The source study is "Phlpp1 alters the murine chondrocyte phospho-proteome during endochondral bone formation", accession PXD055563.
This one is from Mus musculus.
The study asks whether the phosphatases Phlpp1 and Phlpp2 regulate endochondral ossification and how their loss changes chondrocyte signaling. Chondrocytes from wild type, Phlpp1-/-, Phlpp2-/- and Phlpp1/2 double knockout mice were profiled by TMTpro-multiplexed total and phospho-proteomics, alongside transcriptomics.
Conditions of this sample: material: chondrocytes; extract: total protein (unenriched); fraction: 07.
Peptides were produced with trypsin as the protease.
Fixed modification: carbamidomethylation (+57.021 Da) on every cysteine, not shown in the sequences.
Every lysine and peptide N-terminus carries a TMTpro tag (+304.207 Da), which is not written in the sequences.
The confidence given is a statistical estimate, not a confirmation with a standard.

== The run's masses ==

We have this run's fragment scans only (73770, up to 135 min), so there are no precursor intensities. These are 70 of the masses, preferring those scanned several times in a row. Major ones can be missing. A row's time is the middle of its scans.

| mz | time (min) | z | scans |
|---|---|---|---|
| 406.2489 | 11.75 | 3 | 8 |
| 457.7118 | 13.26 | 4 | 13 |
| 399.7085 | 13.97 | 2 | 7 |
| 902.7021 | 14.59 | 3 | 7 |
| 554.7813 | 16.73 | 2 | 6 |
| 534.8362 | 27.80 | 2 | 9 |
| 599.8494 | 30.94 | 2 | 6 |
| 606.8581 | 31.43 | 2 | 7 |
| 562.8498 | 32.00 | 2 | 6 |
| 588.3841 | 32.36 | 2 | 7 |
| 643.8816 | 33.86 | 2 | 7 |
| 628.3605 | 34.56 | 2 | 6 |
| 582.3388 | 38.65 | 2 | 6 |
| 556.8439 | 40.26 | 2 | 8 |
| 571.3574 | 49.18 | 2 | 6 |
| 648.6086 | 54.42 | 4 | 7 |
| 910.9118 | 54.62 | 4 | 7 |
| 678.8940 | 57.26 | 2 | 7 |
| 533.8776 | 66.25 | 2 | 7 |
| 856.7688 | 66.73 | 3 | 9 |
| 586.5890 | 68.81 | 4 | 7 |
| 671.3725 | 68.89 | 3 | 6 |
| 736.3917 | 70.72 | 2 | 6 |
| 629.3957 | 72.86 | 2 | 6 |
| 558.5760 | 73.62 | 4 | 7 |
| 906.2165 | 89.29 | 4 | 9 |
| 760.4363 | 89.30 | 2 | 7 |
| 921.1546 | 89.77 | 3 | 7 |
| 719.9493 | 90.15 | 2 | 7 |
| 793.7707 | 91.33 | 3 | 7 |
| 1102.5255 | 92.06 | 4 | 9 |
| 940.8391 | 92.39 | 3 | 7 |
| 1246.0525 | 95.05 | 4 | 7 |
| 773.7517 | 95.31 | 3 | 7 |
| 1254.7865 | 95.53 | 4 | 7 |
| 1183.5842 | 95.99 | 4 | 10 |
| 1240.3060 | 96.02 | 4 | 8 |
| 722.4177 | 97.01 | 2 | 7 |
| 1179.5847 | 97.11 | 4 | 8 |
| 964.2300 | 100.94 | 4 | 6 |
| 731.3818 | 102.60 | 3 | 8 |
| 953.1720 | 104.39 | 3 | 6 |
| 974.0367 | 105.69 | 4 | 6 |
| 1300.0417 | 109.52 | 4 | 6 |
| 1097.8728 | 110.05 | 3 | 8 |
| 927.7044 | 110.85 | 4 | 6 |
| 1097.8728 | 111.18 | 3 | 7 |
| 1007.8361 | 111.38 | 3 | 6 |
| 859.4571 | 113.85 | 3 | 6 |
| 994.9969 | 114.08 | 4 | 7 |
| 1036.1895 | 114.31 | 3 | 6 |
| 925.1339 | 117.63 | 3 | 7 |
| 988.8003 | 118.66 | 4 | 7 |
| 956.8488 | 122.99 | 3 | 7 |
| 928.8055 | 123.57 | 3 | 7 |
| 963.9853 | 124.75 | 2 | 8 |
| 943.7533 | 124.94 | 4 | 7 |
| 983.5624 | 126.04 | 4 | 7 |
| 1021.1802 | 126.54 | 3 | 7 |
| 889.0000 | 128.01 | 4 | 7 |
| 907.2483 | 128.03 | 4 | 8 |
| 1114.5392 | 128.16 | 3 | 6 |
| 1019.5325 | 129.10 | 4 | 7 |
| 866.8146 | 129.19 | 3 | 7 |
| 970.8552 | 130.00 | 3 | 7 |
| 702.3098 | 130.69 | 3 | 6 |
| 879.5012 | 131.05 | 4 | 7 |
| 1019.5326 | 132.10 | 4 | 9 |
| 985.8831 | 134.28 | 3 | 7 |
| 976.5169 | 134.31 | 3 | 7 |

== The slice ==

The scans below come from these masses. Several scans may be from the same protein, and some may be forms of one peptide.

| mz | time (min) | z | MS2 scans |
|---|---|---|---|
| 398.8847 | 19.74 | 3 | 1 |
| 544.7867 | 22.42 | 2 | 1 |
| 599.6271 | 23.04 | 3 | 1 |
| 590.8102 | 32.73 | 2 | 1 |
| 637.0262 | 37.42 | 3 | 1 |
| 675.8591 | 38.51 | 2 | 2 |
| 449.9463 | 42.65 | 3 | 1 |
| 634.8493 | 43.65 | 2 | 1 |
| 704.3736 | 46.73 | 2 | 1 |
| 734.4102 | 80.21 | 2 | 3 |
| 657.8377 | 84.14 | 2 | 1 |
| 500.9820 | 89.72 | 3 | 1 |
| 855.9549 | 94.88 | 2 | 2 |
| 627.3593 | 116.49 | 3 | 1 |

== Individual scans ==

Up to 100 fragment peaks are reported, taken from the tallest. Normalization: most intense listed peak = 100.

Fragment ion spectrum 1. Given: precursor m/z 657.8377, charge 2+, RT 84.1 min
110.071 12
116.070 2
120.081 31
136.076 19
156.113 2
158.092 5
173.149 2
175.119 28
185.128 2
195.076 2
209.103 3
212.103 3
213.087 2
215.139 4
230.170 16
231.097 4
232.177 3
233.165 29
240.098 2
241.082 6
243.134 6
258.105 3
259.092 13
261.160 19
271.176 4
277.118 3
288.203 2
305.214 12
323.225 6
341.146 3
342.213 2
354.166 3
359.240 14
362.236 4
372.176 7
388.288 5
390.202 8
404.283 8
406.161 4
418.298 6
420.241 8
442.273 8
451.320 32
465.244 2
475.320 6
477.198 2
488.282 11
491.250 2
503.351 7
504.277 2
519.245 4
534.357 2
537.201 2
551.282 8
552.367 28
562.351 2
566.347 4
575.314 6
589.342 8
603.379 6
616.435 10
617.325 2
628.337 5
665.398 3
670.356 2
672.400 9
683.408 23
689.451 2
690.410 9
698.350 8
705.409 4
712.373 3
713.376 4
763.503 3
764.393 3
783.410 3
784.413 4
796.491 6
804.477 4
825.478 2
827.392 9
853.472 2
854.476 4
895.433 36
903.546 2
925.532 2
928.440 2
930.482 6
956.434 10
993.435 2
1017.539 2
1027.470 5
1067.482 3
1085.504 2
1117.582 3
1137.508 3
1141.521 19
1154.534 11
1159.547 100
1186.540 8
Fragment matches:
  120.081 immonium F
  158.092 y1-17
  175.119 y1
  271.176 y2-17
  288.203 y2
  305.214 cleaved tag
  342.213 y3-17
  359.240 y3
  406.161 internal FEE
  420.241 b1
  477.198 internal FEEA
  488.282 y4
  537.201 internal MFEE
  551.282 b2
  617.325 y5
  670.356 a3
  698.350 b3
  764.393 y6
  827.392 b4
  895.433 y7
  928.440 a5
  956.434 b5
  1027.470 b6
Hits:
  DMFEEALR | confident, 99%

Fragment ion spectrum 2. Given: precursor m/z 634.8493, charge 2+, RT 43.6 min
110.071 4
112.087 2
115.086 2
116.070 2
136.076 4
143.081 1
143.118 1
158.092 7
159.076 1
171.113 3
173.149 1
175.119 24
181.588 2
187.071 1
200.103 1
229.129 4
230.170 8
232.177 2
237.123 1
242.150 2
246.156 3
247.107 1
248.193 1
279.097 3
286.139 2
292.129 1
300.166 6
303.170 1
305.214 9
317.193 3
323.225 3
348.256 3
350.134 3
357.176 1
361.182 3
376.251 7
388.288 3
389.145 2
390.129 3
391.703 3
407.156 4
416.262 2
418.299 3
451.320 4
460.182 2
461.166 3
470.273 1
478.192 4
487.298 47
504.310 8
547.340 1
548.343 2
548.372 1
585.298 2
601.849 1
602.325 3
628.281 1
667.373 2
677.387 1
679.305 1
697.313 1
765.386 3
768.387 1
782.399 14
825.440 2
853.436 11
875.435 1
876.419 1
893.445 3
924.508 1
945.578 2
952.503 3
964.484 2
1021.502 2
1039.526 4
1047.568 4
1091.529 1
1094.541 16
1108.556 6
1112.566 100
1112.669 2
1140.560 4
Fragment matches:
  112.087 immonium R-17
  136.076 immonium Y
  158.092 y1-17
  175.119 y1
  229.129 y2-17
  242.150 internal AVA
  246.156 y2
  286.139 internal DAV
  300.166 y3-17
  305.214 cleaved tag
  317.193 y3
  348.256 a1
  350.134 internal YDA
  357.176 internal DAVA
  376.251 b1
  407.156 internal QYD
  416.262 y4
  470.273 y5-17
  478.192 internal QYDA
  487.298 y5
  504.310 b2
  585.298 y6-17
  602.325 y6
  667.373 b3
  765.386 y7
  782.399 b4
  825.440 a5
  853.436 b5
  875.435 y8-18
  876.419 y8-17
  893.445 y8
  924.508 a6
  952.503 b6
Hits:
  AQYDAVAAR | confident, 99%

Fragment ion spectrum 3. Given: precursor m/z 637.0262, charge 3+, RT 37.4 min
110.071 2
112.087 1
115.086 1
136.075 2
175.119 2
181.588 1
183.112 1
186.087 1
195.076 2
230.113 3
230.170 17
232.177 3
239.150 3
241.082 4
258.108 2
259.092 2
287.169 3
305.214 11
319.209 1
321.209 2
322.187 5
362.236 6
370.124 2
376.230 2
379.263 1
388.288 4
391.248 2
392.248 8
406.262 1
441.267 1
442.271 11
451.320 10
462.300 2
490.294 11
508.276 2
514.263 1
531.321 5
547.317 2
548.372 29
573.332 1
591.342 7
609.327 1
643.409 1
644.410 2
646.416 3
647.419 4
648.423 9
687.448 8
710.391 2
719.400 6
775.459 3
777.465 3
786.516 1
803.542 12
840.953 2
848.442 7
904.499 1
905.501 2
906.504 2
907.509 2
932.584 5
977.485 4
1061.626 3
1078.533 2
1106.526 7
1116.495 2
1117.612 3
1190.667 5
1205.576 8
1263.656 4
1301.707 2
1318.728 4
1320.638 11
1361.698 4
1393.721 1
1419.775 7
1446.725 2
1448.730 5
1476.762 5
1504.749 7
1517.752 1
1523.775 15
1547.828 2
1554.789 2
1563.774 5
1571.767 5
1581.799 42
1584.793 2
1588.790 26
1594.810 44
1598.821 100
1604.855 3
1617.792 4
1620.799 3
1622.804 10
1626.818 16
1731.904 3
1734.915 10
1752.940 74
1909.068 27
Fragment matches:
  112.087 immonium R-17
  305.214 cleaved tag
  362.236 b1
  451.320 y1
  462.300 a2
  490.294 b2
  514.263 internal EEVR
  531.321 y6^2
  548.372 y2
  573.332 b3-18
  591.342 b3
  687.448 y3-17
  710.391 y9^2
  719.400 b4
  786.516 y4-17
  803.542 y4
  848.442 b5
  932.584 y5
  977.485 b6
  1061.626 y6
  1078.533 a7
  1106.526 b7
  1190.667 y7
  1301.707 y8-17
  1318.728 y8
  1361.698 b9
  1419.775 y9
  1547.828 y10
  1909.068 precursor
Hits:
  GQTQEEEVRPK | confident, 99%

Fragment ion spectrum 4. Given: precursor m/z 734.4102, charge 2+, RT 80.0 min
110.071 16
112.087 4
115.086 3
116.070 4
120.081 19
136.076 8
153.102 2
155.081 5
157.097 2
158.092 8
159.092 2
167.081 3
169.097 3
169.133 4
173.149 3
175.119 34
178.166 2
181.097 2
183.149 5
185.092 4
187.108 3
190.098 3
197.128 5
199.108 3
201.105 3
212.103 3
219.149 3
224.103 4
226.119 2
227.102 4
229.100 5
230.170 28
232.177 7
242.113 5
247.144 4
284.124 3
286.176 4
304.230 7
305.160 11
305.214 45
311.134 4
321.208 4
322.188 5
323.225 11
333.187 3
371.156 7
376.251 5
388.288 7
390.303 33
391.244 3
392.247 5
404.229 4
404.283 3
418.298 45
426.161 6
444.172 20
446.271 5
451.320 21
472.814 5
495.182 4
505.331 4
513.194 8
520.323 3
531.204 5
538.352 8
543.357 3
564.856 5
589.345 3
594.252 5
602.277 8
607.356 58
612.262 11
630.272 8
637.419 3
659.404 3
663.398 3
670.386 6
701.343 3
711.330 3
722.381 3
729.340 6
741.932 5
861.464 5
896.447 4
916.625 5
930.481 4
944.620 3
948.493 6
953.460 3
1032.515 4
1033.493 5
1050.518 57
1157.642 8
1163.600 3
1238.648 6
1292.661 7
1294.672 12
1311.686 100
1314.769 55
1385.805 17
Fragment matches:
  112.087 immonium R-17
  120.081 immonium F
  158.092 y1-17
  175.119 y1
  224.103 internal PGS-18
  242.113 internal PGS
  286.176 internal SVV
  305.160 y2-17
  305.214 cleaved tag
  322.188 y2
  390.303 a1
  404.229 y3-17
  418.298 b1
  444.172 internal PGSSD
  520.323 y4
  531.204 internal PGSSDS
  589.345 y5-18
  607.356 y5
  659.404 b4
  722.381 y6
  861.464 b6
  896.447 y8
  930.481 b7-18
  948.493 b7
  953.460 y9
  1032.515 y10-18
  1033.493 y10-17
  1050.518 y10
Hits:
  LPGSSDSVVFR | confident, 99%

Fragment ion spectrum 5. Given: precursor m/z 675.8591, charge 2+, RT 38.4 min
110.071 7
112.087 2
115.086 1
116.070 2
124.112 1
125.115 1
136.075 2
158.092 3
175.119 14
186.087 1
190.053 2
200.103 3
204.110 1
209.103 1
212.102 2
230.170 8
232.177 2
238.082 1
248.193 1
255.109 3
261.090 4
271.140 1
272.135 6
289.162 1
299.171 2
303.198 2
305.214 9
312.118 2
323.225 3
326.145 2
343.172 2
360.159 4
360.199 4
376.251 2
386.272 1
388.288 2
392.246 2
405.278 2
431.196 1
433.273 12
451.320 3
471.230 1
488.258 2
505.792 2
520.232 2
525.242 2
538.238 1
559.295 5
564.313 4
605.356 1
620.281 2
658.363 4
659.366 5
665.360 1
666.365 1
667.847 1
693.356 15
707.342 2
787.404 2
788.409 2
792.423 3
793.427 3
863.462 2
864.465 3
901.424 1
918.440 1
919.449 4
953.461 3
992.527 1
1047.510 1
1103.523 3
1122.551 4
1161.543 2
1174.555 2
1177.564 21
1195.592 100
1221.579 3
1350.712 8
Fragment matches:
  112.087 immonium R-17
  158.092 y1-17
  175.119 y1
  271.140 internal AQA
  272.135 y2-17
  289.162 y2
  299.171 internal VAQ
  305.214 cleaved tag
  343.172 y3-17
  360.159 internal MEV
  360.199 y3
  405.278 a1
  431.196 internal MEVA
  433.273 b1
  471.230 y4-17
  488.258 y4
  559.295 y5
  564.313 b2
  658.363 y6
  665.360 a3
  693.356 b3
  787.404 y7
  792.423 b4
  793.427 b4 M+1
  863.462 b5
  901.424 y8-17
  918.440 y8
  1350.712 precursor
Hits:
  QMEVAQANR | confident, 99%

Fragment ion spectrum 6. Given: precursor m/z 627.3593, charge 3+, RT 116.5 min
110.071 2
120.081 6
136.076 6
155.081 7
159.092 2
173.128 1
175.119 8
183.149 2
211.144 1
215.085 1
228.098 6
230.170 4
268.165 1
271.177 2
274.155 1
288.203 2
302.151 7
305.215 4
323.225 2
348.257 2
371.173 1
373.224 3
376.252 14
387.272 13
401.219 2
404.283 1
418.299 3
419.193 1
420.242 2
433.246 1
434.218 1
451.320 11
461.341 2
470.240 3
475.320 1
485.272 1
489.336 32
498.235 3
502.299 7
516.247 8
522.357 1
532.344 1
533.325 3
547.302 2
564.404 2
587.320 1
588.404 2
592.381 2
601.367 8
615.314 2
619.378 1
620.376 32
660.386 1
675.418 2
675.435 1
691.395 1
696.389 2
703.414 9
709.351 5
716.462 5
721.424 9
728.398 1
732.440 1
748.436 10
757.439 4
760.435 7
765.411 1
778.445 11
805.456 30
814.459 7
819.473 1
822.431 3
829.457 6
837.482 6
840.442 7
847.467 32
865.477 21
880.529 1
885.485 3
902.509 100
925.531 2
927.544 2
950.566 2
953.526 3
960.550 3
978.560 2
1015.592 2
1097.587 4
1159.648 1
Fragment matches:
  120.081 immonium F
  155.081 internal PG
  175.119 y1
  183.149 internal LP-28
  211.144 internal LP
  268.165 internal LPG
  271.177 y2-17
  288.203 y2
  302.151 internal PGF
  305.215 cleaved tag
  348.257 a1
  376.252 b1
  387.272 y3
  401.219 internal PGFV
  419.193 internal GFVD
  461.341 a2
  485.272 y4-17
  489.336 b2
  502.299 y4
  516.247 internal PGFVD
  592.381 a3
  601.367 y5
  615.314 internal PGFVDV
  620.376 b3
  703.414 b4-18
  721.424 b4
  748.436 y6
  760.435 b5-18
  778.445 b5
  805.456 y7
  837.482 a6
  847.467 b6-18
  865.477 b6
  885.485 y8-17
  902.509 y8
  950.566 a7
  960.550 b7-18
  978.560 b7
  1015.592 y9
  1159.648 y11
Hits:
  ALMTGSLPGFVDVIR | confident, 99%

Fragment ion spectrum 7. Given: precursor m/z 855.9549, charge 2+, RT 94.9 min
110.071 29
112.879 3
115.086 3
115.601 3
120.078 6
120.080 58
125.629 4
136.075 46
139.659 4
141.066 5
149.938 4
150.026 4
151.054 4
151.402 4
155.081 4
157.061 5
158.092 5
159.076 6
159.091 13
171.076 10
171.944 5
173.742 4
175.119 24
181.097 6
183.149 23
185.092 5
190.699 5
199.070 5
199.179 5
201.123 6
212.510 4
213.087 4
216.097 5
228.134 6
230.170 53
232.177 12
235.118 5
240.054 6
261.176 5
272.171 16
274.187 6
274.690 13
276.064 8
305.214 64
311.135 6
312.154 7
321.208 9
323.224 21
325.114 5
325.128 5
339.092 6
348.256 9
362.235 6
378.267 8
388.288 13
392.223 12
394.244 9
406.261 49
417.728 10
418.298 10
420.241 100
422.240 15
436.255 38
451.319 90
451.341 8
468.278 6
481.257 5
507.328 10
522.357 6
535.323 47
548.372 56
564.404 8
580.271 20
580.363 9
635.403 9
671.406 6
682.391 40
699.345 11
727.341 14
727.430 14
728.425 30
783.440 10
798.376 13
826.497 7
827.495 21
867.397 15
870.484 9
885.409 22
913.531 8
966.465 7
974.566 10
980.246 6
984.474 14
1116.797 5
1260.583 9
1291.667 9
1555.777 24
Fragment matches:
  120.080 immonium F
  305.214 cleaved tag
  420.241 b1
  451.319 y1
  580.271 b2
  580.363 y2
  699.345 a3
  727.341 b3
  727.430 y3
  798.376 b4
  826.497 y4
  867.397 b5-18
  885.409 b5
  913.531 y5
  966.465 b6-18
  984.474 b6
  1260.583 b8
  1291.667 y8
Hits:
  N[Deamidated]CFASVFEK | confident, 99%

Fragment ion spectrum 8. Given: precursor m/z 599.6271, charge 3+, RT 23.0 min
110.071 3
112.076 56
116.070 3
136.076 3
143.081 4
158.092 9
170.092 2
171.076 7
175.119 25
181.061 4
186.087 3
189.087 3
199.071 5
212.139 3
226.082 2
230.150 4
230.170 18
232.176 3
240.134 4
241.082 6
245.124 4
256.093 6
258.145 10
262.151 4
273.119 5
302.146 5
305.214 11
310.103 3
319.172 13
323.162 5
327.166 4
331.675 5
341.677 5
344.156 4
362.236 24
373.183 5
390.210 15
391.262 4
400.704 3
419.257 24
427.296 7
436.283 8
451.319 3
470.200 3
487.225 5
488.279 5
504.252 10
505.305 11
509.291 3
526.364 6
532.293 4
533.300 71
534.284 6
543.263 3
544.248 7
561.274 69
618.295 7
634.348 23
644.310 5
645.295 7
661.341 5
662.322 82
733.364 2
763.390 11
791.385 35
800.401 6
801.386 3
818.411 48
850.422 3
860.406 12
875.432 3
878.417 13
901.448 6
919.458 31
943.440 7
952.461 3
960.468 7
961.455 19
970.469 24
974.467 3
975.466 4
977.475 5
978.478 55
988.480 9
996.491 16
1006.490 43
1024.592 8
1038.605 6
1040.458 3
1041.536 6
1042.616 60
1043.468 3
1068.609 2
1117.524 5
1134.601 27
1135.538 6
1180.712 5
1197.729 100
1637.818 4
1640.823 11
Fragment matches:
  158.092 y1-17
  175.119 y1
  245.124 y2-17
  262.151 y2
  302.146 y3-17
  305.214 cleaved tag
  319.172 y3
  391.262 a1
  419.257 b1
  850.422 a6
  860.406 b6-18
  878.417 b6
  901.448 y8-18
  919.458 y8
  1117.524 y10-18
Hits:
  NEGGSEQRVCGGSR | probable, 85%
  something else | unlikely, 15%

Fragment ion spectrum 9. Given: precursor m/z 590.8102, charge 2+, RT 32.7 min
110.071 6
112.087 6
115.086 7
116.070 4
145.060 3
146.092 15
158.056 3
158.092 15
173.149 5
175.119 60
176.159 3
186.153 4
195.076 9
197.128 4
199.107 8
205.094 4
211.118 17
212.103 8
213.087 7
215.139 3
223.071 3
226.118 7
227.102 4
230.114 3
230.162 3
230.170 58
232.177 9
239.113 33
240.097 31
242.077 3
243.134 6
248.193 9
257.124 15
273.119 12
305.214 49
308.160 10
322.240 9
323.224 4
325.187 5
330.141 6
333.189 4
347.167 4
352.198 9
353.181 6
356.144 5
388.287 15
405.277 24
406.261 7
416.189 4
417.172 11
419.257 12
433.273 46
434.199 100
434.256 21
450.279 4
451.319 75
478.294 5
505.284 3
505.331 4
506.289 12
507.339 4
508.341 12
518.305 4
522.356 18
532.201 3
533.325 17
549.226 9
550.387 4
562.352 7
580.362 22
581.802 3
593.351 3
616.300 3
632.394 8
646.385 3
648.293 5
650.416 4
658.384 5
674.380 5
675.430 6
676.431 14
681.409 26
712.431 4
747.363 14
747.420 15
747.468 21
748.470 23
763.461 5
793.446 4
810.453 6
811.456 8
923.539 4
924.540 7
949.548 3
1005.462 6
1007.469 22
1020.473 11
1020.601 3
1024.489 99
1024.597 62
Fragment matches:
  112.087 immonium R-17
  158.092 y1-17
  175.119 y1
  273.119 y2-17
  305.214 cleaved tag
  330.141 y3-17
  347.167 y3
  406.261 a1
  416.189 y4-18
  417.172 y4-17
  434.199 y4
  434.256 b1
  505.331 a2
  532.201 y5-17
  533.325 b2
  549.226 y5
  581.802 precursor-18^2
  632.394 b3
  648.293 y6
  747.363 y7
  747.420 b4
Hits:
  EVVDSGDR | confident, 99%

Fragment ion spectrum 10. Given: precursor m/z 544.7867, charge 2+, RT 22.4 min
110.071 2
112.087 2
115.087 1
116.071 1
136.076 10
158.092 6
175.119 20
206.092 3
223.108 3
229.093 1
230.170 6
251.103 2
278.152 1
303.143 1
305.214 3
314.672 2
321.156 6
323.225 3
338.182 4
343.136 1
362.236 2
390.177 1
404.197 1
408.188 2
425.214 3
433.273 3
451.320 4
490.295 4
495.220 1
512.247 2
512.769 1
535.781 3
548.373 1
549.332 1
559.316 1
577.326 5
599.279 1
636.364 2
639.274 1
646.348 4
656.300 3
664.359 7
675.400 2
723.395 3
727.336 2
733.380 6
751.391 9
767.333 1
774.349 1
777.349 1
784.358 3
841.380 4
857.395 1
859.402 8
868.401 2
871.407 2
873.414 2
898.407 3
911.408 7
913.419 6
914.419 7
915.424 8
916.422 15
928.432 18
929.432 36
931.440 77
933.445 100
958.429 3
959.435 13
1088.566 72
Fragment matches:
  112.087 immonium R-17
  136.076 immonium Y
  158.092 y1-17
  175.119 y1
  305.214 cleaved tag
  321.156 y2-17
  338.182 y2
  362.236 b1
  408.188 y3-17
  425.214 y3
  433.273 b2
  490.295 b3
  495.220 y4-17
  512.247 y4
  535.781 precursor-18^2
  549.332 a4
  559.316 b4-18
  577.326 b4
  599.279 y5
  636.364 a5
  639.274 y6-17
  646.348 b5-18
  656.300 y6
  664.359 b5
  723.395 a6
  727.336 y7
  733.380 b6-18
  751.391 b6
  1088.566 precursor
Hits:
  GAGSSSYR | confident, 99%

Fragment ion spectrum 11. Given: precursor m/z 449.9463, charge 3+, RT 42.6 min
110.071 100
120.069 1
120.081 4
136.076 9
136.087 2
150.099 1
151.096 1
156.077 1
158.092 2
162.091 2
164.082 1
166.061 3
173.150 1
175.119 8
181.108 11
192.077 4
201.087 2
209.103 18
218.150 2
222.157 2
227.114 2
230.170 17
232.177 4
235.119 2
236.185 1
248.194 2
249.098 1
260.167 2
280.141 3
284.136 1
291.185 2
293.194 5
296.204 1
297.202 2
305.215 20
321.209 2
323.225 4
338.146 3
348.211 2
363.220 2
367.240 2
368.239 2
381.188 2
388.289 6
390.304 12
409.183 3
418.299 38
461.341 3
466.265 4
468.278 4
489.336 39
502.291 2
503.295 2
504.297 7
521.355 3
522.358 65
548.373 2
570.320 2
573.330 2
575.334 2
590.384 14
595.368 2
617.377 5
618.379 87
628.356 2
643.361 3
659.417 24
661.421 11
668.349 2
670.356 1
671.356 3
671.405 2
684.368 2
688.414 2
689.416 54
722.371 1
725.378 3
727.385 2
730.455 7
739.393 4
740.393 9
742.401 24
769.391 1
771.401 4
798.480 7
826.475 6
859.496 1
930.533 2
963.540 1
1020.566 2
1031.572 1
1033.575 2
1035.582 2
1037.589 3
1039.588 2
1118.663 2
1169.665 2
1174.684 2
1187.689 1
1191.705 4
Fragment matches:
  110.071 immonium H
  181.108 internal AH-28
  201.087 internal AE
  209.103 internal AH
  280.141 internal AHA
  305.215 cleaved tag
  338.146 internal EAH
  390.304 a1
  409.183 internal AEAH
  418.299 b1
  461.341 a2
  489.336 b2
  522.358 y2
  590.384 a3
  618.379 b3
  659.417 y3
  661.421 a4
  671.405 b4-18
  689.416 b4
  730.455 y4
  798.480 a5
  826.475 b5
  859.496 y5
  930.533 y6
Hits:
  LAEAHAK | confident, 99%

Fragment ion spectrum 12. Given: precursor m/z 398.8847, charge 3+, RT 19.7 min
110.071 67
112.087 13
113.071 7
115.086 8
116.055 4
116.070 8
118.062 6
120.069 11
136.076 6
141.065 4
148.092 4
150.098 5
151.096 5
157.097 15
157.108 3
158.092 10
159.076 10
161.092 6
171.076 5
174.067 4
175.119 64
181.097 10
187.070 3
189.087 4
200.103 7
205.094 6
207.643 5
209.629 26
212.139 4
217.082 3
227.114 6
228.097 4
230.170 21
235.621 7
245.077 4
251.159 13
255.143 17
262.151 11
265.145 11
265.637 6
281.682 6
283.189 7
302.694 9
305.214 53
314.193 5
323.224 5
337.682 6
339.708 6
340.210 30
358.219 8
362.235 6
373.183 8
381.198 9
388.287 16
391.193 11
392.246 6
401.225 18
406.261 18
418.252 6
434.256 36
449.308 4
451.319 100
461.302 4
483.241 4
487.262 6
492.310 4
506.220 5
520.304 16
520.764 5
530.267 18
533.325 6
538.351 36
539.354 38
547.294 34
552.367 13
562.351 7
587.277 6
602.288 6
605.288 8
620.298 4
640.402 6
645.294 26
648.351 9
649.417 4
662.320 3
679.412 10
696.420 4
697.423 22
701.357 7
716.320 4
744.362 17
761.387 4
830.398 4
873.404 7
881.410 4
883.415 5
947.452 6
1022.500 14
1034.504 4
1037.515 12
Fragment matches:
  112.087 immonium R-17
  157.108 y1-18
  158.092 y1-17
  175.119 y1
  209.629 y3^2
  265.145 y4-18^2
  265.637 y4-17^2
  305.214 cleaved tag
  314.193 y2-17
  373.183 internal ESR
  381.198 y6^2
  401.225 y3-17
  406.261 a1
  418.252 y3
  434.256 b1
  530.267 y4-17
  533.325 b2
  547.294 y4
  645.294 y5-17
  648.351 b3
  662.320 y5
  744.362 y6-17
  761.387 y6
Hits:
  EVDESRR | confident, 99%

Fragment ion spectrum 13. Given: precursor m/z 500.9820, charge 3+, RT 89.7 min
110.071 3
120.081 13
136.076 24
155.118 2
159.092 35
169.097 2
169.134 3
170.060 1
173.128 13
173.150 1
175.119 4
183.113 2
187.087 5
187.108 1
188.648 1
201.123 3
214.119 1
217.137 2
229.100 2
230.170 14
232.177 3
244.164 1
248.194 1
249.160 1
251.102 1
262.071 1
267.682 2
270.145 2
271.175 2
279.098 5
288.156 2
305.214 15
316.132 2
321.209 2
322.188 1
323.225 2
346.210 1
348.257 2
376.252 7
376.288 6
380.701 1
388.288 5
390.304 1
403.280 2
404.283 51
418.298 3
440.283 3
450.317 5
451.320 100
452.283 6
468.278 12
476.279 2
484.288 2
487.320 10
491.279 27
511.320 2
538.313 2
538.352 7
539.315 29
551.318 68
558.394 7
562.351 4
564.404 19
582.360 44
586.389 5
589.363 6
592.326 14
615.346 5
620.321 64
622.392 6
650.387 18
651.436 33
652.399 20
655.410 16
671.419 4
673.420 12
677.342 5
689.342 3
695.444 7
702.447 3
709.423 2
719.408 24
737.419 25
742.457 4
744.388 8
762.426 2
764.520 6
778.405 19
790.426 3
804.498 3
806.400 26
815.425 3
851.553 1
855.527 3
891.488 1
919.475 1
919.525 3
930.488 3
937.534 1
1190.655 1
Fragment matches:
  270.145 internal SIS-18
  288.156 internal SIS
  305.214 cleaved tag
  376.288 a1
  404.283 b1
  451.320 y1
  487.320 b2-64
  551.318 b2
  564.404 y2
  586.389 b3-64
  622.392 a3
  650.387 b3
  651.436 y3
  673.420 b4-64
  709.423 a4
  719.408 b4-18
  737.419 b4
  764.520 y4
  851.553 y5
  919.525 b6-18
  937.534 b6
Hits:
  VM[Oxidation]VSISLK | confident, 99%

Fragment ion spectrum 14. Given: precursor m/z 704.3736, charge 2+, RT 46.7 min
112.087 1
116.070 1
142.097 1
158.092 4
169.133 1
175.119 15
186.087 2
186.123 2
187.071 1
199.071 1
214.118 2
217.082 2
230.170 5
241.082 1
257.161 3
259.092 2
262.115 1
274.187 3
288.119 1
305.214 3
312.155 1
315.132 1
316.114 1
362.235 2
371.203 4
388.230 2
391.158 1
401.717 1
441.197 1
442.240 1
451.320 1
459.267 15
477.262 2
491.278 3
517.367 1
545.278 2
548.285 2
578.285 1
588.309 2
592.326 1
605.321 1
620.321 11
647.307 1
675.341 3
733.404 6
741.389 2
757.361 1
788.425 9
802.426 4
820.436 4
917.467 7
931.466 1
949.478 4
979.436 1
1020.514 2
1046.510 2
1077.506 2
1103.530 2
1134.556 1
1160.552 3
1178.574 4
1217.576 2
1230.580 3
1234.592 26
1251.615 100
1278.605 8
Fragment matches:
  112.087 immonium R-17
  158.092 y1-17
  175.119 y1
  257.161 y2-17
  274.187 y2
  288.119 internal SEA
  305.214 cleaved tag
  315.132 internal EAN
  362.235 b1
  371.203 y3-17
  388.230 y3
  442.240 y4-17
  459.267 y4
  491.278 b2
  588.309 y5
  592.326 a3
  620.321 b3
  675.341 y6
  733.404 b4
  788.425 y7
  802.426 b5-18
  820.436 b5
  917.467 y8
  931.466 b6-18
  949.478 b6
  1020.514 b7
  1046.510 y9
  1134.556 b8
Hits:
  GEELSEANVR | confident, 99%

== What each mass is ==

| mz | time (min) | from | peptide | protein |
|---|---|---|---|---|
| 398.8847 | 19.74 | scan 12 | EVDESRR | Slc8a3 (or a close relative) |
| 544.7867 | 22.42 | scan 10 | GAGSSSYR | Foxk1 (or a close relative) |
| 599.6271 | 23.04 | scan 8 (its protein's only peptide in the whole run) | NEGGSEQRVCGGSR | Ccdc171 (rests on one peptide) |
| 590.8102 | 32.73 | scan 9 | EVVDSGDR | Arhgef5 |
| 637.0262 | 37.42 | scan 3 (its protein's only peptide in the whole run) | GQTQEEEVRPK | Casc3 (rests on one peptide) |
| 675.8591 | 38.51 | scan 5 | QMEVAQANR | Dctn1 |
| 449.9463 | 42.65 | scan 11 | LAEAHAK | Mcm4 |
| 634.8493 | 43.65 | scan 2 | AQYDAVAAR | - |
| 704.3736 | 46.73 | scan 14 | GEELSEANVR | Dctn1 |
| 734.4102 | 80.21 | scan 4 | LPGSSDSVVFR | Arhgef5 |
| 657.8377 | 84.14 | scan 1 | DMFEEALR | Mcm4 |
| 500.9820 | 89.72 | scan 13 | VM[Oxidation]VSISLK | Arpc2 |
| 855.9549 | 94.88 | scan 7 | N[Deamidated]CFASVFEK | Arpc2 |
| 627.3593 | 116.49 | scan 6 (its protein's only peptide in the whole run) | ALMTGSLPGFVDVIR | Pigg (rests on one peptide) |

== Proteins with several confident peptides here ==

- Scans 1 and 11: 2 peptides of DNA replication licensing factor MCM4 (Mcm4, P49717). These scans cover residues 739-745 and 837-844 of its 862 residues.
- Scans 4 and 9: 2 peptides of Rho guanine nucleotide exchange factor 5 (Arhgef5, E9Q7D5). These scans cover residues 374-381 and 1046-1056 of its 1581 residues.
- Scans 5 and 14: 2 peptides of Dynactin subunit 1 (Dctn1, O08788). These scans cover residues 575-583 and 963-972 of its 1281 residues.
- Scans 7 and 13: 2 peptides of Actin-related protein 2/3 complex subunit 2 (Arpc2, Q9CVB6). These scans cover residues 55-62 and 119-127 of its 300 residues.